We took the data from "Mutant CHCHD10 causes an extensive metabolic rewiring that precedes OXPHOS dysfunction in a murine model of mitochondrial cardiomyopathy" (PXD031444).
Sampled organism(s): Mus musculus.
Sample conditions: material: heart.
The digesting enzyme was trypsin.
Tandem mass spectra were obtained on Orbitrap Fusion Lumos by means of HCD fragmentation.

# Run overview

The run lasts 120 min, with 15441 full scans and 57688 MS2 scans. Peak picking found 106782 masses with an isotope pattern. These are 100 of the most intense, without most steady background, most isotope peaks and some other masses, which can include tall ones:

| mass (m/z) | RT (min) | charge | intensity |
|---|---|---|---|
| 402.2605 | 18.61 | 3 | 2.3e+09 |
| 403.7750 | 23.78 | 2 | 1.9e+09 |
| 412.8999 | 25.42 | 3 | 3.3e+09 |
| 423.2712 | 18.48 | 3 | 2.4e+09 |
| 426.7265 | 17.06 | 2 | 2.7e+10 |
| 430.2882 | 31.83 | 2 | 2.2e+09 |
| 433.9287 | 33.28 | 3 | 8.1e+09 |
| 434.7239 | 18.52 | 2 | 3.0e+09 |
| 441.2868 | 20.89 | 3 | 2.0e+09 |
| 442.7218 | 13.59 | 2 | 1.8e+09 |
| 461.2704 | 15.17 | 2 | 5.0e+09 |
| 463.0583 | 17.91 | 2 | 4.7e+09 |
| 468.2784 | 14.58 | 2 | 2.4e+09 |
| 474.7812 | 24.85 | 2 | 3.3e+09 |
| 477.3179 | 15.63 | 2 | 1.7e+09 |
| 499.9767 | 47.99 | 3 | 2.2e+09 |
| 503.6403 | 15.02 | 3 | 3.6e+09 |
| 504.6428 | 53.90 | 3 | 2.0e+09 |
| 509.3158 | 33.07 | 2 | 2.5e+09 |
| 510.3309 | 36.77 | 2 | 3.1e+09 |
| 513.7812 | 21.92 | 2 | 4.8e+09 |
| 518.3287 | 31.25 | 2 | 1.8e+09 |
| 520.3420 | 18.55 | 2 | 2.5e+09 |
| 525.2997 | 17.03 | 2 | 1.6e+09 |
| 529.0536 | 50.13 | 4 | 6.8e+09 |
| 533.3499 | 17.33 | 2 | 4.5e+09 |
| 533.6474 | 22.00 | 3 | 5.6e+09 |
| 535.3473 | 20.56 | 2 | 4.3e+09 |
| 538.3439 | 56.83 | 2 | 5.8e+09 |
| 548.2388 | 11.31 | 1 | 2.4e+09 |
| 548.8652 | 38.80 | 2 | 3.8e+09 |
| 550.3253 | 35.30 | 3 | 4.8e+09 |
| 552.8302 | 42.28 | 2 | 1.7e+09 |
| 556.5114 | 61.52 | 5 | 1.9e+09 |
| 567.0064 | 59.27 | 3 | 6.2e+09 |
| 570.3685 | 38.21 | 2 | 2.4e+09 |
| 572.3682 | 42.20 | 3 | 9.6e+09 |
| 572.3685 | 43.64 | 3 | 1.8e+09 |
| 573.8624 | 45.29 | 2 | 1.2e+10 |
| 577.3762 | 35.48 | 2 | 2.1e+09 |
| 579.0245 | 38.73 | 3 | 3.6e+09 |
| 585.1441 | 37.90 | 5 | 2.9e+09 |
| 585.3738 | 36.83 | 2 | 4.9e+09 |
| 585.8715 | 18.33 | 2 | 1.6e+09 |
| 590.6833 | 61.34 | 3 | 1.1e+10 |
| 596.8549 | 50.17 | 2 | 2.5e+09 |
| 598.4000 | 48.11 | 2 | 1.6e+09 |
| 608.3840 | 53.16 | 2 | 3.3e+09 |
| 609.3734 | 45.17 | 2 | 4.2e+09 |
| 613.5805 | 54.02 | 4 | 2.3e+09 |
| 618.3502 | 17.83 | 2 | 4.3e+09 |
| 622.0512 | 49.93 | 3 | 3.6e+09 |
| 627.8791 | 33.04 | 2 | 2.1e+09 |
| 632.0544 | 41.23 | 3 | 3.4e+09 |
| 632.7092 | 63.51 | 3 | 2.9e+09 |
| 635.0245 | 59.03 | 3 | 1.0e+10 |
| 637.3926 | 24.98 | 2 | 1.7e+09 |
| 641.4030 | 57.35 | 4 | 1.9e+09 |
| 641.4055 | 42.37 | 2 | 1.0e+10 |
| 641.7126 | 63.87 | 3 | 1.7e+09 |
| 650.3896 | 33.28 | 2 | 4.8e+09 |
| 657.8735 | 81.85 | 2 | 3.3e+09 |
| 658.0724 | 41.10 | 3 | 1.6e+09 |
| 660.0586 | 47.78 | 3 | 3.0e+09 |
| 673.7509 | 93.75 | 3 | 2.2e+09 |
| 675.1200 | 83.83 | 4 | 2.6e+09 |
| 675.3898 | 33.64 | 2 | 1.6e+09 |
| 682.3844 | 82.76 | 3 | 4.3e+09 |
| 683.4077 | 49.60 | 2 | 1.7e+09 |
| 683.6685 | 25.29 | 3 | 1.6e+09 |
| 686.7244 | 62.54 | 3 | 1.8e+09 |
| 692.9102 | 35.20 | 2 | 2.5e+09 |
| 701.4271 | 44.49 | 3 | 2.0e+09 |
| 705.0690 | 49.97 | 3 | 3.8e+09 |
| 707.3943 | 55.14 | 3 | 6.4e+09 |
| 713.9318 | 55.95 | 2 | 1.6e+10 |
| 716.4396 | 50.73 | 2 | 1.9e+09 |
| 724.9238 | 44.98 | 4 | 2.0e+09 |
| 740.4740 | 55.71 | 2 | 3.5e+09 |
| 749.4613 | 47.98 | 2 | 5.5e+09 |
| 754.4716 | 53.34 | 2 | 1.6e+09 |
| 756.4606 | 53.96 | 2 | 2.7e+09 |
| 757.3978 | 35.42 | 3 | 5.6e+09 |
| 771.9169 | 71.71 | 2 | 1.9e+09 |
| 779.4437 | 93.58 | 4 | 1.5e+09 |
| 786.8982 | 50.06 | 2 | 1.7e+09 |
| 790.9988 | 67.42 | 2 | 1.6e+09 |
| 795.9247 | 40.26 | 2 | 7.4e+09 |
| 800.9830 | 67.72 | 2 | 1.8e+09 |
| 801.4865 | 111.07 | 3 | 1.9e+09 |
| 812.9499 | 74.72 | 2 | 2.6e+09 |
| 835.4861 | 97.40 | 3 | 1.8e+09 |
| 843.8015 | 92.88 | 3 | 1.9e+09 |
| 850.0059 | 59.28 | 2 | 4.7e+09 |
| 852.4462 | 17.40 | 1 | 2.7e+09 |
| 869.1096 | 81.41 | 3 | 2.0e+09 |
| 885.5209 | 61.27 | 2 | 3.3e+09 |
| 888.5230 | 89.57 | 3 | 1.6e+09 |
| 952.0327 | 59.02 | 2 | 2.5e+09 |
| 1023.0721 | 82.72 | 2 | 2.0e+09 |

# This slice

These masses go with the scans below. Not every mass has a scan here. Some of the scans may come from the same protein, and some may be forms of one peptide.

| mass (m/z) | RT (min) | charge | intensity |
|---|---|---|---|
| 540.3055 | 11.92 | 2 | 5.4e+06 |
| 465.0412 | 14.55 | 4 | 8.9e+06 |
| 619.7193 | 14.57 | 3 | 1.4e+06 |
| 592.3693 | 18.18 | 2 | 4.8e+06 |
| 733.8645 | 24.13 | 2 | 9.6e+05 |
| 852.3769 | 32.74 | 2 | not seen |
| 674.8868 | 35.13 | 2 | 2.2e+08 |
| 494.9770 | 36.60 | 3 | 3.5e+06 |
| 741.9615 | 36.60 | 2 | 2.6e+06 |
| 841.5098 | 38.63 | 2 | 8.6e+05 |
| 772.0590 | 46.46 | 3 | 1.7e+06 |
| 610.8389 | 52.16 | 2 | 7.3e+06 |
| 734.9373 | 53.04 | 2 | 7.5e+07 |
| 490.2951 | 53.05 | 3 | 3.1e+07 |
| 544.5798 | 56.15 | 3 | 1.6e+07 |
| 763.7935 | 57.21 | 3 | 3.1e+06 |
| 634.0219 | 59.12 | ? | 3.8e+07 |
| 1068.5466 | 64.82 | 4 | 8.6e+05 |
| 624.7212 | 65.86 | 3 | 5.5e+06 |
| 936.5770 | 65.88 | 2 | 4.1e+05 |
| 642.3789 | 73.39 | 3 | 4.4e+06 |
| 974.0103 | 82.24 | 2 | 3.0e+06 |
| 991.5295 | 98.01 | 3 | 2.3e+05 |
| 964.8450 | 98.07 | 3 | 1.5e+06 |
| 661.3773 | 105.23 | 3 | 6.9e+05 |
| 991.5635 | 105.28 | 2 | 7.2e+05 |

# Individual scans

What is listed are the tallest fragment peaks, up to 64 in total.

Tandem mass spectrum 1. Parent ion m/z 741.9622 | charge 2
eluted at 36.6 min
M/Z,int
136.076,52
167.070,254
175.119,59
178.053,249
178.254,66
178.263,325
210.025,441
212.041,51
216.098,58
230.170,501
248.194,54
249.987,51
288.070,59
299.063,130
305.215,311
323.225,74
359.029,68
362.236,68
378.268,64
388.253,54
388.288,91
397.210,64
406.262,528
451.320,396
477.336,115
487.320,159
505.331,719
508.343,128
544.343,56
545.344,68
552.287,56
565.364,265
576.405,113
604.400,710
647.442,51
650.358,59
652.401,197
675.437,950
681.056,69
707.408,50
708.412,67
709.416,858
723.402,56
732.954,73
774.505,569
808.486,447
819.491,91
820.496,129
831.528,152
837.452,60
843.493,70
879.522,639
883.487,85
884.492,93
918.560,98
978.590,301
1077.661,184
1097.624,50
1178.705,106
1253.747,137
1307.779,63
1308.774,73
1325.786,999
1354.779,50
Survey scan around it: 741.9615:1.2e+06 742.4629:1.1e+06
Candidates:
1. (tmtpro)-TVVAVGSGGK(tmtpro) (99%)
Source protein: 10 kDa heat shock protein, mitochondrial (Hspe1, Q64433)
Peaks accounted for: y1+ (451.320), y2+ (508.343), y3+ (565.364), y4+ (652.401), y5+ (709.416), y6+ (808.486), y7+ (879.522), y8+ (978.590), y9+ (1077.661), b1+ (406.262), b2+ (505.331), b3+ (604.400), b4+ (675.437), b5+ (774.505), b6+ (831.528), b7+ (918.560), b2-H2O+ (487.320), a1+ (378.268), a2+ (477.336), a3+ (576.405), a4+ (647.442), p-H2O++ (732.954), cleaved tag (305.215)

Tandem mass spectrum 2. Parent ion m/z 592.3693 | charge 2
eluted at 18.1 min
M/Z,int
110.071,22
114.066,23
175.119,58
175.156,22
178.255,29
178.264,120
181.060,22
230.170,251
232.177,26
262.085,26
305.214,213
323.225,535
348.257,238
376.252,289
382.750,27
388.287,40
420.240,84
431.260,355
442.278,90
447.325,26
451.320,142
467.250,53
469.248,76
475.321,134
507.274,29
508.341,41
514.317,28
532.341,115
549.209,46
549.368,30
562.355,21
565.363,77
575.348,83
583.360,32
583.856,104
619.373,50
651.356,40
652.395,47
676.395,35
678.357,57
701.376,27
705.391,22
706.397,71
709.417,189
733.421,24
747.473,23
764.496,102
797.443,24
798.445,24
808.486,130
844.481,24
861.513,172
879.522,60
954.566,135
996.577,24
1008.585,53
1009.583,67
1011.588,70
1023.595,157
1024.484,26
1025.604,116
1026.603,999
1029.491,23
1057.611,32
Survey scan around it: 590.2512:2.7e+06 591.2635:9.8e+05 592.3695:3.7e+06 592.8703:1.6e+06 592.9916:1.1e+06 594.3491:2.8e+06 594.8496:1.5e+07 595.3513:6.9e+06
Relative to scan 1, this peptide measures about 299.19 Da lighter. The peaks in common include that scan's y1+, y2+, y3+, y4+, y5+ and y6+. Shifted by that mass: that scan's b4+ to 376.252 (b1+ here), b5+ to 475.321 (b2+ here), b6+ to 532.341 (b3+ here), b7+ to 619.373 (b4+ here).
Candidates:
1. (tmtpro)-AVGSGGK(tmtpro) (99%)
Source protein: 10 kDa heat shock protein, mitochondrial (Hspe1, Q64433)
Peaks accounted for: y1+ (451.320), y2+ (508.341), y3+ (565.363), y4+ (652.395), y5+ (709.417), y6+ (808.486), b1+ (376.252), b2+ (475.321), b3+ (532.341), b4+ (619.373), b5+ (676.395), b6+ (733.421), a1+ (348.257), a2+ (447.325), p-H2O++ (583.360), p-NH3++ (583.856), cleaved tag (305.214)

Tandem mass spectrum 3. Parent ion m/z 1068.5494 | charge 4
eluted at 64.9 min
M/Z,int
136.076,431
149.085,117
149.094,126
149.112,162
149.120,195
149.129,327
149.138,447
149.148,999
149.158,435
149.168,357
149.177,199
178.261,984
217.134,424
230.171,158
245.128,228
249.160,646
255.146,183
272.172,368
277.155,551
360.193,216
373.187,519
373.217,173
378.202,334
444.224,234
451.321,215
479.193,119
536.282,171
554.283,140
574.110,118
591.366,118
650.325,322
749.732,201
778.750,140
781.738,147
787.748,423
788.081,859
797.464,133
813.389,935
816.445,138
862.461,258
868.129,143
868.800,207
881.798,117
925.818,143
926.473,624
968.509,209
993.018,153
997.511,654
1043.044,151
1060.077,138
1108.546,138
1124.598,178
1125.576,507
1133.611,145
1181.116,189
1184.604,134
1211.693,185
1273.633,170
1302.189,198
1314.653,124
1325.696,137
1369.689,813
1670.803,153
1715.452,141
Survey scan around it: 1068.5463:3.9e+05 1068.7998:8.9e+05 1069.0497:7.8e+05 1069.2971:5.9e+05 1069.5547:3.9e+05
Candidates:
1. IYTLSSNK(tmtpro)PQRPGFSHENIQGGGEPFQALYNYTPR (90%)
Source protein: Sorbin and SH3 domain-containing protein 2 (Sorbs2, Q3UTJ2)
Peaks accounted for: y2+ (272.172), y3+ (373.217), y4+ (536.282), y5+ (650.325), y6+ (813.389), y7+ (926.473), y8+ (997.511), y9+ (1125.576), y11+ (1369.689), b2+ (277.155), b3+ (378.202), b8+ (1211.693), b17+++ (749.732), b18++ (1181.116), b18+++ (787.748), b20+++ (868.129), y2-NH3+ (255.146), y9-NH3+ (1108.546), y9-H2O++ (554.283), b3-H2O+ (360.193), a2+ (249.160), int. PF-CO (217.134), int. PF (245.128), int. PFQ (373.187), int. PFQA (444.224), imm. Y (136.076), b18+++ isotope (788.081)

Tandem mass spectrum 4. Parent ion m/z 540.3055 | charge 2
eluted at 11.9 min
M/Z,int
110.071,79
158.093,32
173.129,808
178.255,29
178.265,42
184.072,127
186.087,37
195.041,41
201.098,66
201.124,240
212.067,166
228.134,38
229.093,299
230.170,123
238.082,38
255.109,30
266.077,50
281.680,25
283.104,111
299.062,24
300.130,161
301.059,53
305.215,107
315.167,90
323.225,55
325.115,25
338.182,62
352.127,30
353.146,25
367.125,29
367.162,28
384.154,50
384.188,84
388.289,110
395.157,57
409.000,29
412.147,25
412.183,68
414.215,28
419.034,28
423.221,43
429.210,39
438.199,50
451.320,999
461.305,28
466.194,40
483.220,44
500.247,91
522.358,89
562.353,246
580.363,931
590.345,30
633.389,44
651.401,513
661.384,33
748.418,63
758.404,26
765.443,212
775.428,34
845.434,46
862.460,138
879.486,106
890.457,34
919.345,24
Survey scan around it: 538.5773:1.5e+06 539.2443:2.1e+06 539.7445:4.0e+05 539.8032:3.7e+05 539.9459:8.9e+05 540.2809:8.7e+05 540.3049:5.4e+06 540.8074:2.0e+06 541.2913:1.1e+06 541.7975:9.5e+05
Candidates:
1. SINNAEK(tmtpro) (98%)
Source protein: Small ribosomal subunit protein uS8 (Rps15a, P62245)
Peaks accounted for: y1+ (451.320), y2+ (580.363), y3+ (651.401), y4+ (765.443), y5+ (879.486), b2+ (201.124), b3+ (315.167), b4+ (429.210), b5+ (500.247), y2-H2O+ (562.353), y3-H2O+ (633.389), y4-NH3+ (748.418), y5-NH3+ (862.460), b4-NH3+ (412.183), b5-NH3+ (483.220), a2+ (173.129), int. NA-CO (158.093), int. NA (186.087), int. NN-CO (201.098), int. IN (228.134), int. NN (229.093), int. NNA (300.130), cleaved tag (305.215)

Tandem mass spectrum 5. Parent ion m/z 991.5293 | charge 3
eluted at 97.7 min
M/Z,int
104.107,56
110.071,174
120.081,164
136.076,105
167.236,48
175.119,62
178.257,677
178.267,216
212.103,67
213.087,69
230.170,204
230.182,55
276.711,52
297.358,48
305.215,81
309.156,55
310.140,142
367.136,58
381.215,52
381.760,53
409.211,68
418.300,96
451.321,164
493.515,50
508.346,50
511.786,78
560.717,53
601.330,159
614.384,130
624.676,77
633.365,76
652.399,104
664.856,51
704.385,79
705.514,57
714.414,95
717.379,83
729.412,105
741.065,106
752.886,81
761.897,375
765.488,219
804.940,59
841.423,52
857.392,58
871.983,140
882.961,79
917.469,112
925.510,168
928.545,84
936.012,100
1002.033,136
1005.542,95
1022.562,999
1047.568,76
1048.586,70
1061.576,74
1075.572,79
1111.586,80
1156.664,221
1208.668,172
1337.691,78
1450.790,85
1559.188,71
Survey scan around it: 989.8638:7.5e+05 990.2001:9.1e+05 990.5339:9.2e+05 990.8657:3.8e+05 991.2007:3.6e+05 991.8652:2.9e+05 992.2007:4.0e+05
Candidates:
1. (tmtpro)-LSFLYLDHNDLESVPPNLPESLR (99%)
Source protein: Mimecan (Ogn, Q62000)
Peaks accounted for: y1+ (175.119), y5+ (601.330), y6+ (714.414), y8+ (925.510), y9+ (1022.562), y9++ (511.786), y11+ (1208.668), y13+ (1450.790), b1+ (418.300), b3+ (652.399), b4+ (765.488), b5+ (928.545), b7+ (1156.664), b9++ (704.385), b10++ (761.897), b12++ (882.961), y9-NH3+ (1005.542), y13-NH3++ (717.379), b10-H2O++ (752.886), b13-H2O++ (917.469), int. PN (212.103), int. PPN (309.156), int. DHN (367.136), int. SVPP (381.215), imm. H (110.071), imm. F (120.081), imm. Y (136.076), cleaved tag (305.215)

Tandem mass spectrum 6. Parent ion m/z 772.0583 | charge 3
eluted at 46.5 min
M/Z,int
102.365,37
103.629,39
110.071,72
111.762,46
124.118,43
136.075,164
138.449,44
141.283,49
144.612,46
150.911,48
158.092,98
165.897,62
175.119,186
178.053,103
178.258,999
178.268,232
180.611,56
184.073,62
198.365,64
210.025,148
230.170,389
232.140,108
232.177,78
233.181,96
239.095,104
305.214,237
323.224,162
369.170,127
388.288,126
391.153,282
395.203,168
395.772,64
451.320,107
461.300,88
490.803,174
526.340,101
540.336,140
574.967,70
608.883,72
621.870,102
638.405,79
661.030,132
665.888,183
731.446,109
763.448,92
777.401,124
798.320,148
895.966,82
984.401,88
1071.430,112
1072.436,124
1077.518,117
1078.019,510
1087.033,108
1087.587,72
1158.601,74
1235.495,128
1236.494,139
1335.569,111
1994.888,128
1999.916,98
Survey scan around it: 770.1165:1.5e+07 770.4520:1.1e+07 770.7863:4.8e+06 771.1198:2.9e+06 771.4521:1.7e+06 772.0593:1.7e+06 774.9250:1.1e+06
Candidates:
1. (tmtpro)-NK(tmtpro)EVYSWGC(cam)GEYGR selected as M+1 (99%)
Source protein: Serine/threonine-protein kinase Nek9 (Nek9, Q8K1R7)
Peaks accounted for: y1+ (175.119), y2+ (232.140), y3+ (395.203), y7+ (798.320), y8+ (984.401), y9+ (1071.430), b3++ (490.803), b4++ (540.336), b5++ (621.870), y1-NH3+ (158.092), y7-NH3++ (391.153), imm. Y (136.075), cleaved tag (305.214), y9+ isotope (1072.436)

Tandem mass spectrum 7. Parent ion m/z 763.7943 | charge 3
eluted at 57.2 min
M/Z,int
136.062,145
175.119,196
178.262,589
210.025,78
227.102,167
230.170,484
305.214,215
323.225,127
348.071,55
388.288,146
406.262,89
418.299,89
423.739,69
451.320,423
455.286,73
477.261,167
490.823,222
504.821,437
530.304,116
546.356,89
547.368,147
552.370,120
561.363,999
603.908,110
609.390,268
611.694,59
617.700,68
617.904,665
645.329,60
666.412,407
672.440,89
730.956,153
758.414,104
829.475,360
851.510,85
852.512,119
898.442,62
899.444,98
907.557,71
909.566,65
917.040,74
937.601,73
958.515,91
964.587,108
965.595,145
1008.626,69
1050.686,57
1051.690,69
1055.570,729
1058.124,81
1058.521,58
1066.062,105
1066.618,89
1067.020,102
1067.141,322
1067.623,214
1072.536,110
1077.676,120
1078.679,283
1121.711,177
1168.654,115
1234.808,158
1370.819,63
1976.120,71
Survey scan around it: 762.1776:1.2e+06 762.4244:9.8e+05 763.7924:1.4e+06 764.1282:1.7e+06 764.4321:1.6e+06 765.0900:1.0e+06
Candidates:
1. (tmtpro)-GDK(tmtpro)VLLPEYGGTK(tmtpro) (99%)
Source protein: 10 kDa heat shock protein, mitochondrial (Hspe1, Q64433)
Peaks accounted for: y1+ (451.320), y2+ (552.370), y3+ (609.390), y4+ (666.412), y5+ (829.475), y6+ (958.515), y7+ (1055.570), y8+ (1168.654), b2+ (477.261), b3+ (909.566), b3++ (455.286), b4+ (1008.626), b4++ (504.821), b5+ (1121.711), b5++ (561.363), b6+ (1234.808), b6++ (617.904), b8++ (730.956), int. PE (227.102), cleaved tag (305.214)

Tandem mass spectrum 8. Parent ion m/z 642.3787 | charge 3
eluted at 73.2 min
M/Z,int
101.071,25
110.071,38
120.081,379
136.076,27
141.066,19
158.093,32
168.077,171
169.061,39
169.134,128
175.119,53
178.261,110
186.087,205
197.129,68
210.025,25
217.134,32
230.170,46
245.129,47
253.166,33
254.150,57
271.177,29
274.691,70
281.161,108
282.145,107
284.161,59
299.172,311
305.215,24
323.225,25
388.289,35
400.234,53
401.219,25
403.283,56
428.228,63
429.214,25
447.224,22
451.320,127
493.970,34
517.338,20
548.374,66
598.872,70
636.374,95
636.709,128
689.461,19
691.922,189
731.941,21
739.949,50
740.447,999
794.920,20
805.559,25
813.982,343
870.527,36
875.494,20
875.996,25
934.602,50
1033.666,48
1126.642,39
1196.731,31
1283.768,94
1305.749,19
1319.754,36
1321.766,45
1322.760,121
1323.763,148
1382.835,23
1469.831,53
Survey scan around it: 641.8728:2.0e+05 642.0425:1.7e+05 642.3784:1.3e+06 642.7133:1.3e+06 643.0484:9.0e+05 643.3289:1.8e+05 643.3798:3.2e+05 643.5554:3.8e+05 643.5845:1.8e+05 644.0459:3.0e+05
Candidates:
1. QGIFPVSYVEVVK(tmtpro)R (99%)
Source protein: Sorbin and SH3 domain-containing protein 2 (Sorbs2, Q3UTJ2)
Peaks accounted for: y1+ (175.119), y4+ (805.559), y4++ (403.283), y5+ (934.602), y6+ (1033.666), y6++ (517.338), y7+ (1196.731), y7++ (598.872), y8+ (1283.768), y9+ (1382.835), y9++ (691.922), y10++ (740.447), y11++ (813.982), y12++ (870.527), b2+ (186.087), b3+ (299.172), y3-NH3+ (689.461), y10-NH3++ (731.941), b2-H2O+ (168.077), b2-NH3+ (169.061), b3-H2O+ (281.161), b3-NH3+ (282.145), b4-H2O+ (428.228), b4-NH3+ (429.214), a1+ (101.071), a2+ (158.093), a3+ (271.177), p-H2O+++ (636.374), p-NH3+++ (636.709), int. PV-CO (169.134), int. PV (197.129), int. FP-CO (217.134), int. FP (245.129), int. PVS (284.161), int. PVSY (447.224), imm. F (120.081), imm. Y (136.076), cleaved tag (305.215)

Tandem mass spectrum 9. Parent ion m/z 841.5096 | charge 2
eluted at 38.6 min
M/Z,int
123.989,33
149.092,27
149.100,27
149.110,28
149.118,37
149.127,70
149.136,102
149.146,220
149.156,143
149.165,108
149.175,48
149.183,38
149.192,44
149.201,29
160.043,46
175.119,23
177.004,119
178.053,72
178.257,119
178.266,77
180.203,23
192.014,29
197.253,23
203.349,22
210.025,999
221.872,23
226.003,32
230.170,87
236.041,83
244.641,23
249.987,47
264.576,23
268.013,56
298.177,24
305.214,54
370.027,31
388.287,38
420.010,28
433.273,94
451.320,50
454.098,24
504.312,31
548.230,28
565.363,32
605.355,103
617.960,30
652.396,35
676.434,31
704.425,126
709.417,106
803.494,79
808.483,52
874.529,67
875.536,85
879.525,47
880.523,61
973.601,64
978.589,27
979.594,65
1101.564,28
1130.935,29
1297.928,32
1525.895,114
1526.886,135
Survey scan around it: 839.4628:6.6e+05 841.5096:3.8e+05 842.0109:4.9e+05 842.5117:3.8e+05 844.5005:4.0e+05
Compared with scan 1, the neutral mass is about 199.09 Da heavier. The peaks in common include scan 1's y1+, y3+, y4+, y5+, y6+, y7+ and y8+. Moved by the same mass: that scan's b1+ to 605.355 (b3+ here), b2+ to 704.425 (b4+ here), b3+ to 803.494 (b5+ here), b4+ to 874.529 (b6+ here), b5+ to 973.601 (b7+ here).
Candidates:
1. (tmtpro)-QATVVAVGSGGK(tmtpro) (99%)
Source protein: 10 kDa heat shock protein, mitochondrial (Hspe1, Q64433)
Peaks accounted for: y1+ (451.320), y3+ (565.363), y4+ (652.396), y5+ (709.417), y6+ (808.483), y7+ (879.525), y8+ (978.589), b1+ (433.273), b2+ (504.312), b3+ (605.355), b4+ (704.425), b5+ (803.494), b6+ (874.529), b7+ (973.601), a4+ (676.434), cleaved tag (305.214)

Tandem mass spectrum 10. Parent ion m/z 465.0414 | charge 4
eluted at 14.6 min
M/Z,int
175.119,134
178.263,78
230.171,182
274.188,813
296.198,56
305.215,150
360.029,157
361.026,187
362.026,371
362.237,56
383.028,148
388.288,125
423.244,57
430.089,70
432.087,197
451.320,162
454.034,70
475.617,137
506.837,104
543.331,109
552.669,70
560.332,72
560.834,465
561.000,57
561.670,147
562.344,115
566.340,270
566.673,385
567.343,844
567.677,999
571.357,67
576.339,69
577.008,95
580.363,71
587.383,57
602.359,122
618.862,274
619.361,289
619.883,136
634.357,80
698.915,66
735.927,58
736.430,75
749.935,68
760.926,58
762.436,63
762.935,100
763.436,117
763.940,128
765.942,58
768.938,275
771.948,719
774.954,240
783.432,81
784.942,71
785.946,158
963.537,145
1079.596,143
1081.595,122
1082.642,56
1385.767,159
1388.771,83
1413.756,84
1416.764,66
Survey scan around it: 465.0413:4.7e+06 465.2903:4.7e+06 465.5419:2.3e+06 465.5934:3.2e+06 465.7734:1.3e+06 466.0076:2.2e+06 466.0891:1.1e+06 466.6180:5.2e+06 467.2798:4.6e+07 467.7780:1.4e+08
Candidates:
1. (tmtpro)-RGTPEK(tmtpro)EK(tmtpro) (90%)
Source protein: Sorbin and SH3 domain-containing protein 2 (Sorbs2, Q3UTJ2)
Peaks accounted for: y1+ (451.320), y2+ (580.363), y3++ (506.837), y4++ (571.357), y5++ (619.883), y7++ (698.915), b5++ (423.244), b3-NH3+ (602.359), cleaved tag (305.215)

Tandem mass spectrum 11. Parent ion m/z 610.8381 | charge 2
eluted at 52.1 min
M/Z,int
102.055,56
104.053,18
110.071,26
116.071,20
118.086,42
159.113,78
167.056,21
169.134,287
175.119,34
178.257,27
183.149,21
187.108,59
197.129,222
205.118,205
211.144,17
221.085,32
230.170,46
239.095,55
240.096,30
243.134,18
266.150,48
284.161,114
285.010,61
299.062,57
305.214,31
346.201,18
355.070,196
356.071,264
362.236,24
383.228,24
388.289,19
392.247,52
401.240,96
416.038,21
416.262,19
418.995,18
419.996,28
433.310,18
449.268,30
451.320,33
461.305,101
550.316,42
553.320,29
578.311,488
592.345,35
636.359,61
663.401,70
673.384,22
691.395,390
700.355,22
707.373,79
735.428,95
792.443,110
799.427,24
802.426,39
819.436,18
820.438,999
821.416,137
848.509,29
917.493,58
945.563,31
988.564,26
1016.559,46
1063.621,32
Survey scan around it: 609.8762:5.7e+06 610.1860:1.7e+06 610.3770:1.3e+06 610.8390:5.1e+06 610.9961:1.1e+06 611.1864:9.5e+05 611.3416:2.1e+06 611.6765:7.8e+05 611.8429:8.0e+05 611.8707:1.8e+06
Candidates:
1. (tmtpro)-SGEIEPVSV (99%)
Source protein: 10 kDa heat shock protein, mitochondrial (Hspe1, Q64433)
Peaks accounted for: y1+ (118.086), y2+ (205.118), y4+ (401.240), b1+ (392.247), b2+ (449.268), b3+ (578.311), b4+ (691.395), b5+ (820.438), b6+ (917.493), b7+ (1016.559), y2-H2O+ (187.108), y4-H2O+ (383.228), b4-H2O+ (673.384), b5-H2O+ (802.426), a3+ (550.316), a4+ (663.401), a5+ (792.443), a7+ (988.564), int. PV-CO (169.134), int. PV (197.129), int. EI (243.134), int. PVS-H2O (266.150), int. PVS (284.161), imm. E (102.055), cleaved tag (305.214)

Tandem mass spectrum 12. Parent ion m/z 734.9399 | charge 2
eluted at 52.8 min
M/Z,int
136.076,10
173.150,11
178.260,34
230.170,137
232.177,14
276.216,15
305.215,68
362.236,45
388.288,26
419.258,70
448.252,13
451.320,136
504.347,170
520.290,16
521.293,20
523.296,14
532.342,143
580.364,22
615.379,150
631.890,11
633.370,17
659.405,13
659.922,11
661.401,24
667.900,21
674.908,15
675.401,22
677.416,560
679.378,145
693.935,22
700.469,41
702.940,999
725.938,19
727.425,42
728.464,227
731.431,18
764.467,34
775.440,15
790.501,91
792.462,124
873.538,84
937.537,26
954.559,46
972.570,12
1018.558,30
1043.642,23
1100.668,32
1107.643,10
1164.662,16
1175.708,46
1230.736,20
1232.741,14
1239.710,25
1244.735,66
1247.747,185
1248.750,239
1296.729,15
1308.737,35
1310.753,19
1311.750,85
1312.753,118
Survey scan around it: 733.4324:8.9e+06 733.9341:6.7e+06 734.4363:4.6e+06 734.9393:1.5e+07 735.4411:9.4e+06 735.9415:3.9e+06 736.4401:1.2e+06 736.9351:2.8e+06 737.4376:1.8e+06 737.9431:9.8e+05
Candidates:
1. (tmtpro)-GGIM(ox)LPEK(tmtpro) (99%)
Source protein: 10 kDa heat shock protein, mitochondrial (Hspe1, Q64433)
Peaks accounted for: y1+ (451.320), y2+ (580.364), y3+ (677.416), y4+ (790.501), y5+ (937.537), y7+ (1107.643), b1+ (362.236), b2+ (419.258), b3+ (532.342), b4+ (679.378), b5+ (792.462), b7+ (1018.558), y3-H2O+ (659.405), y5-CH4SO+ (873.538), y7-CH4SO+ (1043.642), b4-CH4SO+ (615.379), b5-CH4SO+ (728.464), b7-CH4SO+ (954.559), a3+ (504.347), a5+ (764.467), p-CH4SO++ (702.940), p-H2O++ (725.938), cleaved tag (305.215)

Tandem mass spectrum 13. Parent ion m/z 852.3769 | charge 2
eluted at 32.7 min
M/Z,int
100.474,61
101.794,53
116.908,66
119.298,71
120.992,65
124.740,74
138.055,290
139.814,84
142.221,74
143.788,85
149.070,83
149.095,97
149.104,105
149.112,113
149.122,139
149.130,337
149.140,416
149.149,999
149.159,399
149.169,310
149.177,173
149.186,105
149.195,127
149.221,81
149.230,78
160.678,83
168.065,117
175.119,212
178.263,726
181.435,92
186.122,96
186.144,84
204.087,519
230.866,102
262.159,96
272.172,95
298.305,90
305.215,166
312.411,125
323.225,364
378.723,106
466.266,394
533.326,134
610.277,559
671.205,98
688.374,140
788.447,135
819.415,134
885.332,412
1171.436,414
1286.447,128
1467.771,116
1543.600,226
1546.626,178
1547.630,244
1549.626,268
Candidates:
1. (tmtpro)-LDNGDC(cam)DQFC(cam)R (99%)
Source protein: Coagulation factor X (F10, O88947)
Peaks accounted for: y1+ (175.119), y4+ (610.277), y6+ (885.332), y9+ (1171.436), y10+ (1286.447), b2+ (533.326), b5+ (819.415), cleaved tag (305.215)

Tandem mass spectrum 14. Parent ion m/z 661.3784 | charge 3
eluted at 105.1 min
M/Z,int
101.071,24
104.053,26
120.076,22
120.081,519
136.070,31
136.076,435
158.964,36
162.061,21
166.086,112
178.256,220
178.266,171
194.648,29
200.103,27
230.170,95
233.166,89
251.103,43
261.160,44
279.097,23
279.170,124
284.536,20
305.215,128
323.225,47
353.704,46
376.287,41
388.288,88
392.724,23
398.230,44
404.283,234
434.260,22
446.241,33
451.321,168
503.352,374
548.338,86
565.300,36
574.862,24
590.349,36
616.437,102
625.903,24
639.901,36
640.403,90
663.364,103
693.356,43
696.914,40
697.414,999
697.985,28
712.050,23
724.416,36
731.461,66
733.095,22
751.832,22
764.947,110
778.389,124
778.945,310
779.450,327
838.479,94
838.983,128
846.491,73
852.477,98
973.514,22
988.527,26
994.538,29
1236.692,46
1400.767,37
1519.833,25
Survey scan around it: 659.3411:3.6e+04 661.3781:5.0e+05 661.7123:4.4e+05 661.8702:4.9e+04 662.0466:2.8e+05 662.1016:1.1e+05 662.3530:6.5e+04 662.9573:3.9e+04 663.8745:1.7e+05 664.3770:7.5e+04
Candidates:
1. (tmtpro)-VVLDDK(tmtpro)DYFLF (99%)
Source protein: 10 kDa heat shock protein, mitochondrial (Hspe1, Q64433)
Peaks accounted for: y1+ (166.086), y2+ (279.170), b1+ (404.283), b2+ (503.352), b3+ (616.437), b4+ (731.461), b5+ (846.491), b6++ (639.901), b7++ (697.414), b8++ (778.945), b9++ (852.477), y2-H2O+ (261.160), a1+ (376.287), int. DY-CO (251.103), int. DY (279.097), int. DK(tmtpro) (548.338), int. DDK(tmtpro) (663.364), int. DDK(tmtpro)D (778.389), imm. F (120.081), imm. Y (136.076), cleaved tag (305.215), b8++ isotope (779.450)

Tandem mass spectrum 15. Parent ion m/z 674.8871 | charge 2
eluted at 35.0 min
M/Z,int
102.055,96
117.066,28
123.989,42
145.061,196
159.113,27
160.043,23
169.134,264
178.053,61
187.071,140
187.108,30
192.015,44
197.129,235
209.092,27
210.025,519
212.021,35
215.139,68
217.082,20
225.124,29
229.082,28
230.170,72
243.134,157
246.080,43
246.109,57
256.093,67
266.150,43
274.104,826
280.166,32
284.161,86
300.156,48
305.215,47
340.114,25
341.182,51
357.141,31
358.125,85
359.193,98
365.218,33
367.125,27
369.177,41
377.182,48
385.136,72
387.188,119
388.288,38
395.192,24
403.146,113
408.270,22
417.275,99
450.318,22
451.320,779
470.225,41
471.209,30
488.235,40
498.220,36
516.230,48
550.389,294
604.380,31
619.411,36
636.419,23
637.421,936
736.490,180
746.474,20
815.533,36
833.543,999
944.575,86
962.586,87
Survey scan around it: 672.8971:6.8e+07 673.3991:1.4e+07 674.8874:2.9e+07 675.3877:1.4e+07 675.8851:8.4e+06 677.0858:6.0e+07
Candidates:
1. SGEIEPVSVK(tmtpro) (99%)
Source protein: 10 kDa heat shock protein, mitochondrial (Hspe1, Q64433)
Peaks accounted for: y1+ (451.320), y2+ (550.389), y3+ (637.421), y4+ (736.490), y5+ (833.543), y5++ (417.275), y6+ (962.586), b2+ (145.061), b3+ (274.104), b4+ (387.188), b5+ (516.230), y3-H2O+ (619.411), y5-H2O+ (815.533), y5-H2O++ (408.270), y6-H2O+ (944.575), b3-H2O+ (256.093), b4-H2O+ (369.177), b5-H2O+ (498.220), a2+ (117.066), a3+ (246.109), a4+ (359.193), a5+ (488.235), int. VS-CO (159.113), int. PV-CO (169.134), int. GE (187.071), int. VS (187.108), int. PV (197.129), int. EI-CO (215.139), int. EI-H2O (225.124), int. EI (243.134), int. PVS-H2O (266.150), int. PVS (284.161), int. GEI (300.156), imm. E (102.055), cleaved tag (305.215)

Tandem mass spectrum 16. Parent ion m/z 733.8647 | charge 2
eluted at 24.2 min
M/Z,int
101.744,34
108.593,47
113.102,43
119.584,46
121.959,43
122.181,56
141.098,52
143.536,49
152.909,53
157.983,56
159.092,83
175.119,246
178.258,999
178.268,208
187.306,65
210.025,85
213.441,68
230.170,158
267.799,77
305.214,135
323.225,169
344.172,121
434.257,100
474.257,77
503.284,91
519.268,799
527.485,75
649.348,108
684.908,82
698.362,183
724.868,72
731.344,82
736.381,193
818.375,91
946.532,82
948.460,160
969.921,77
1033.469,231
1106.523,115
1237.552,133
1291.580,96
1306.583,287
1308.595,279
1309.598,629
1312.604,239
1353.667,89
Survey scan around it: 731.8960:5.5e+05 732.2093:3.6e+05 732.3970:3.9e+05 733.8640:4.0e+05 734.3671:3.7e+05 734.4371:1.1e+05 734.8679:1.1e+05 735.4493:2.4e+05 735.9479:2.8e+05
Candidates:
1. (tmtpro)-ESQSPDSAWR (99%)
Source protein: Sorbin and SH3 domain-containing protein 2 (Sorbs2, Q3UTJ2)
Peaks accounted for: y1+ (175.119), y4+ (519.268), y6+ (731.344), y7+ (818.375), y9+ (1033.469), b1+ (434.257), b3+ (649.348), b4+ (736.381), b6+ (948.460), b8+ (1106.523), y2-NH3+ (344.172), b2-H2O+ (503.284), imm. W (159.092), cleaved tag (305.214)

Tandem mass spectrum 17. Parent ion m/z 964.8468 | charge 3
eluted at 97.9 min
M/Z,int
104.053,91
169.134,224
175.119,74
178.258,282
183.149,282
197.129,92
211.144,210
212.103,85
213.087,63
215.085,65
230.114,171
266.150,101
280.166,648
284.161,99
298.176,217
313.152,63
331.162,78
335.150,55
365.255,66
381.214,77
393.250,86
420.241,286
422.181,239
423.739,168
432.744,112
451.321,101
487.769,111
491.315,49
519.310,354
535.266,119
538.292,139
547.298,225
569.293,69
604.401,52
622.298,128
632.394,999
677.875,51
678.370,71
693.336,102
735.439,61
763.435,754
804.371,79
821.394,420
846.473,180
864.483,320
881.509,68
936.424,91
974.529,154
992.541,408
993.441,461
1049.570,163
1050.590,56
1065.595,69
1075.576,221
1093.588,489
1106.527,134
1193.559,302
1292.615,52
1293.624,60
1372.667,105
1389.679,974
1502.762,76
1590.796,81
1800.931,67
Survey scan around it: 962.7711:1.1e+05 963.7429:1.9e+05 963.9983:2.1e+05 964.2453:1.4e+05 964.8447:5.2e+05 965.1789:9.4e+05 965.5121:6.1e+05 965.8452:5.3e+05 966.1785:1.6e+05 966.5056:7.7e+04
Candidates: not identified

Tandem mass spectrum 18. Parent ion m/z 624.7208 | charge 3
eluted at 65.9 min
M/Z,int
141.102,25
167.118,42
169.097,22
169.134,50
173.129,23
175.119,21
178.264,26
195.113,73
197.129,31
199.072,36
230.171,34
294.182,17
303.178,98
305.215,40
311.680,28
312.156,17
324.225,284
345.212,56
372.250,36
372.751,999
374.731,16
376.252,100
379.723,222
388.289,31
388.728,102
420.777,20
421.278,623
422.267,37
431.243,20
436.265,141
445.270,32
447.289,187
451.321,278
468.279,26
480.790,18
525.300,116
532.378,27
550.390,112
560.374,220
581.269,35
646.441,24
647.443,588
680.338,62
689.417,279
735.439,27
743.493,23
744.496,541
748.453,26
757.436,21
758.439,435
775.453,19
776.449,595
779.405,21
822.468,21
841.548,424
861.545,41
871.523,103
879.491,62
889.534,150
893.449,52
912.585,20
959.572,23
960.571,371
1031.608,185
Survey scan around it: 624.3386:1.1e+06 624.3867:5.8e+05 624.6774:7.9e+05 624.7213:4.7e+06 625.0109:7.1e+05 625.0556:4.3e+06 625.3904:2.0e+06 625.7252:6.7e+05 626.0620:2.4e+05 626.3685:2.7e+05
Candidates:
1. (tmtpro)-AALESIAAPPPVK(tmtpro) (99%)
Source protein: Xaa-Arg dipeptidase (Pm20d2, A3KG59)
Peaks accounted for: y1+ (451.321), y2+ (550.390), y3+ (647.443), y3++ (324.225), y4+ (744.496), y4++ (372.751), y5+ (841.548), y5++ (421.278), y6+ (912.585), b1+ (376.252), b2+ (447.289), b3+ (560.374), b4+ (689.417), b5+ (776.449), b6+ (889.534), b7+ (960.571), b8+ (1031.608), b5-H2O+ (758.439), b6-H2O+ (871.523), a3+ (532.378), a5+ (748.453), int. AP-CO (141.102), int. PP-CO (167.118), int. AP (169.097), int. PV-CO (169.134), int. PP (195.113), int. PV (197.129), int. PPV (294.182), cleaved tag (305.215)
Probably mixed in: (tmtpro)-YGPLSGVNVVYDQR (3+), giving y1+ (175.119), y2+ (303.178), b2+ (525.300), y4+ (581.269), y5+ (680.338), b4+ (735.439), y6+ (779.405), b5+ (822.468), b6+ (879.491), y7+ (893.449)

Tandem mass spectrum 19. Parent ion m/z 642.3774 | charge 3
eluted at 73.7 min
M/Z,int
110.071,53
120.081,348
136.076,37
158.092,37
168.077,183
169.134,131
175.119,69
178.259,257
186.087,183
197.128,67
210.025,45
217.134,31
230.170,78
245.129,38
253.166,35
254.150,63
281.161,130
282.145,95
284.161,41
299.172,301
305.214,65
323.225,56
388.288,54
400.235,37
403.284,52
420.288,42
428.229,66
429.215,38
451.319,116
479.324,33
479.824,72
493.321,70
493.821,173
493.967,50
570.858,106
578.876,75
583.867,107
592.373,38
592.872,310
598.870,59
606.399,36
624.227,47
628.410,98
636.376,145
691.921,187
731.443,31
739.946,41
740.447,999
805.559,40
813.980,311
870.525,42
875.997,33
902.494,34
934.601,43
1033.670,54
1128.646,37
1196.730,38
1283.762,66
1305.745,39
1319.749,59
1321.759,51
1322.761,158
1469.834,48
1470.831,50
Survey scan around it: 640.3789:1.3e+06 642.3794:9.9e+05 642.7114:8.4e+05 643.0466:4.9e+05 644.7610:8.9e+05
Same precursor as scan 8. Recurring here: that scan's y6+, y7+, y7++, y8+, y9++, y10++, y11++ and y12++.
Candidates:
1. QGIFPVSYVEVVK(tmtpro)R (99%)
Source protein: Sorbin and SH3 domain-containing protein 2 (Sorbs2, Q3UTJ2)
Peaks accounted for: y1+ (175.119), y4+ (805.559), y4++ (403.284), y5+ (934.601), y6+ (1033.670), y7+ (1196.730), y7++ (598.870), y8+ (1283.762), y9++ (691.921), y10++ (740.447), y11++ (813.980), y12++ (870.525), b2+ (186.087), b3+ (299.172), y10-H2O++ (731.443), b2-H2O+ (168.077), b3-H2O+ (281.161), b3-NH3+ (282.145), b4-H2O+ (428.229), b4-NH3+ (429.215), a2+ (158.092), p-H2O+++ (636.376), int. PV-CO (169.134), int. PV (197.128), int. FP-CO (217.134), int. FP (245.129), int. PVS (284.161), imm. F (120.081), imm. Y (136.076), cleaved tag (305.214)

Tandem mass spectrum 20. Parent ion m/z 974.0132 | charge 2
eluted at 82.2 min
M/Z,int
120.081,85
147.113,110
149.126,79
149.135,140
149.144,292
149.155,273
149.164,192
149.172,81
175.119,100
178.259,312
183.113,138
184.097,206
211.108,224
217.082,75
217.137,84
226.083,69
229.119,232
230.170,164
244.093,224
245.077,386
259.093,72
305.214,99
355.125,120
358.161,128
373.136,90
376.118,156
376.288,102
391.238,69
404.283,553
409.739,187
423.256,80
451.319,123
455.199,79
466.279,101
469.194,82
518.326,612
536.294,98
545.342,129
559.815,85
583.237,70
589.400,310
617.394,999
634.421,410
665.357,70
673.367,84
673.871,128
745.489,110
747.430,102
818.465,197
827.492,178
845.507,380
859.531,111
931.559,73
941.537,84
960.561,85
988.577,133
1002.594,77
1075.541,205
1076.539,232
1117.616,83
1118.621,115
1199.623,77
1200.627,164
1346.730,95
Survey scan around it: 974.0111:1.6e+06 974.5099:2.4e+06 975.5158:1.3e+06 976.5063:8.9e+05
Candidates: no confident match

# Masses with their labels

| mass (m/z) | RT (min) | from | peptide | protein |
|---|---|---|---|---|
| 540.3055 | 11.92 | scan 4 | SINNAEK(tmtpro) | Rps15a |
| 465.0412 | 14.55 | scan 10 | (tmtpro)-RGTPEK(tmtpro)EK(tmtpro) | Sorbs2 |
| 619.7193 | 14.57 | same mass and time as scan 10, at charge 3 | (tmtpro)-RGTPEK(tmtpro)EK(tmtpro) | Sorbs2 |
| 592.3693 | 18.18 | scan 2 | (tmtpro)-AVGSGGK(tmtpro) | Hspe1 |
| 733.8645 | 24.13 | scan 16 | (tmtpro)-ESQSPDSAWR | Sorbs2 |
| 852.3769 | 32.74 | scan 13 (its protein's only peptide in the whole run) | (tmtpro)-LDNGDC(cam)DQFC(cam)R | F10 (rests on one peptide) |
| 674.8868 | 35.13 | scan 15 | SGEIEPVSVK(tmtpro) | Hspe1 |
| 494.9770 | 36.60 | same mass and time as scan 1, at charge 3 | (tmtpro)-TVVAVGSGGK(tmtpro) | Hspe1 |
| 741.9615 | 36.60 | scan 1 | (tmtpro)-TVVAVGSGGK(tmtpro) | Hspe1 |
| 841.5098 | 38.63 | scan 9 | (tmtpro)-QATVVAVGSGGK(tmtpro) | Hspe1 |
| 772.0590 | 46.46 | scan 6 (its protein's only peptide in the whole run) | (tmtpro)-NK(tmtpro)EVYSWGC(cam)GEYGR selected as M+1 | Nek9 (rests on one peptide) |
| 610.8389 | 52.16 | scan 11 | (tmtpro)-SGEIEPVSV | Hspe1 |
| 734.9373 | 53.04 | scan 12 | (tmtpro)-GGIM(ox)LPEK(tmtpro) | Hspe1 |
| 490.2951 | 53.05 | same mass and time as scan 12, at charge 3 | (tmtpro)-GGIM(ox)LPEK(tmtpro) | Hspe1 |
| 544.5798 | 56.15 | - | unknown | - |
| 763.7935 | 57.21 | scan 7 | (tmtpro)-GDK(tmtpro)VLLPEYGGTK(tmtpro) | Hspe1 |
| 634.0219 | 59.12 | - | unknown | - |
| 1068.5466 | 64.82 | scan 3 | IYTLSSNK(tmtpro)PQRPGFSHENIQGGGEPFQALYNYTPR | Sorbs2 |
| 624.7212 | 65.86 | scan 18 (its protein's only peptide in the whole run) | (tmtpro)-AALESIAAPPPVK(tmtpro) | Pm20d2 (rests on one peptide) |
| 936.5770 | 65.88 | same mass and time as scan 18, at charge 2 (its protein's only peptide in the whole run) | (tmtpro)-AALESIAAPPPVK(tmtpro) | Pm20d2 (rests on one peptide) |
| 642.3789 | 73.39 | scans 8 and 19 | QGIFPVSYVEVVK(tmtpro)R | Sorbs2 |
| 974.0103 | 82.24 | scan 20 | unknown | - |
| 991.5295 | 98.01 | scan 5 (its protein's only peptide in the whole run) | (tmtpro)-LSFLYLDHNDLESVPPNLPESLR | Ogn (rests on one peptide) |
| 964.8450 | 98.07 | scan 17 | unknown | - |
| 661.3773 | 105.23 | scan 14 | (tmtpro)-VVLDDK(tmtpro)DYFLF | Hspe1 |
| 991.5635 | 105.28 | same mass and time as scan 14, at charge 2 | (tmtpro)-VVLDDK(tmtpro)DYFLF | Hspe1 |

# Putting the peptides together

- Scans 1, 2, 7, 9, 11, 12, 14 and 15: 8 peptides of 10 kDa heat shock protein, mitochondrial (Hspe1, Q64433). These scans cover residues 29-36, 43-54, 57-66 and 68-91 of its 102 residues.
- Scans 3, 8, 10, 16 and 19: 4 peptides of Sorbin and SH3 domain-containing protein 2 (Sorbs2, Q3UTJ2). These scans cover residues 37-46, 938-945, 1066-1079 and 1101-1135 of its 1180 residues.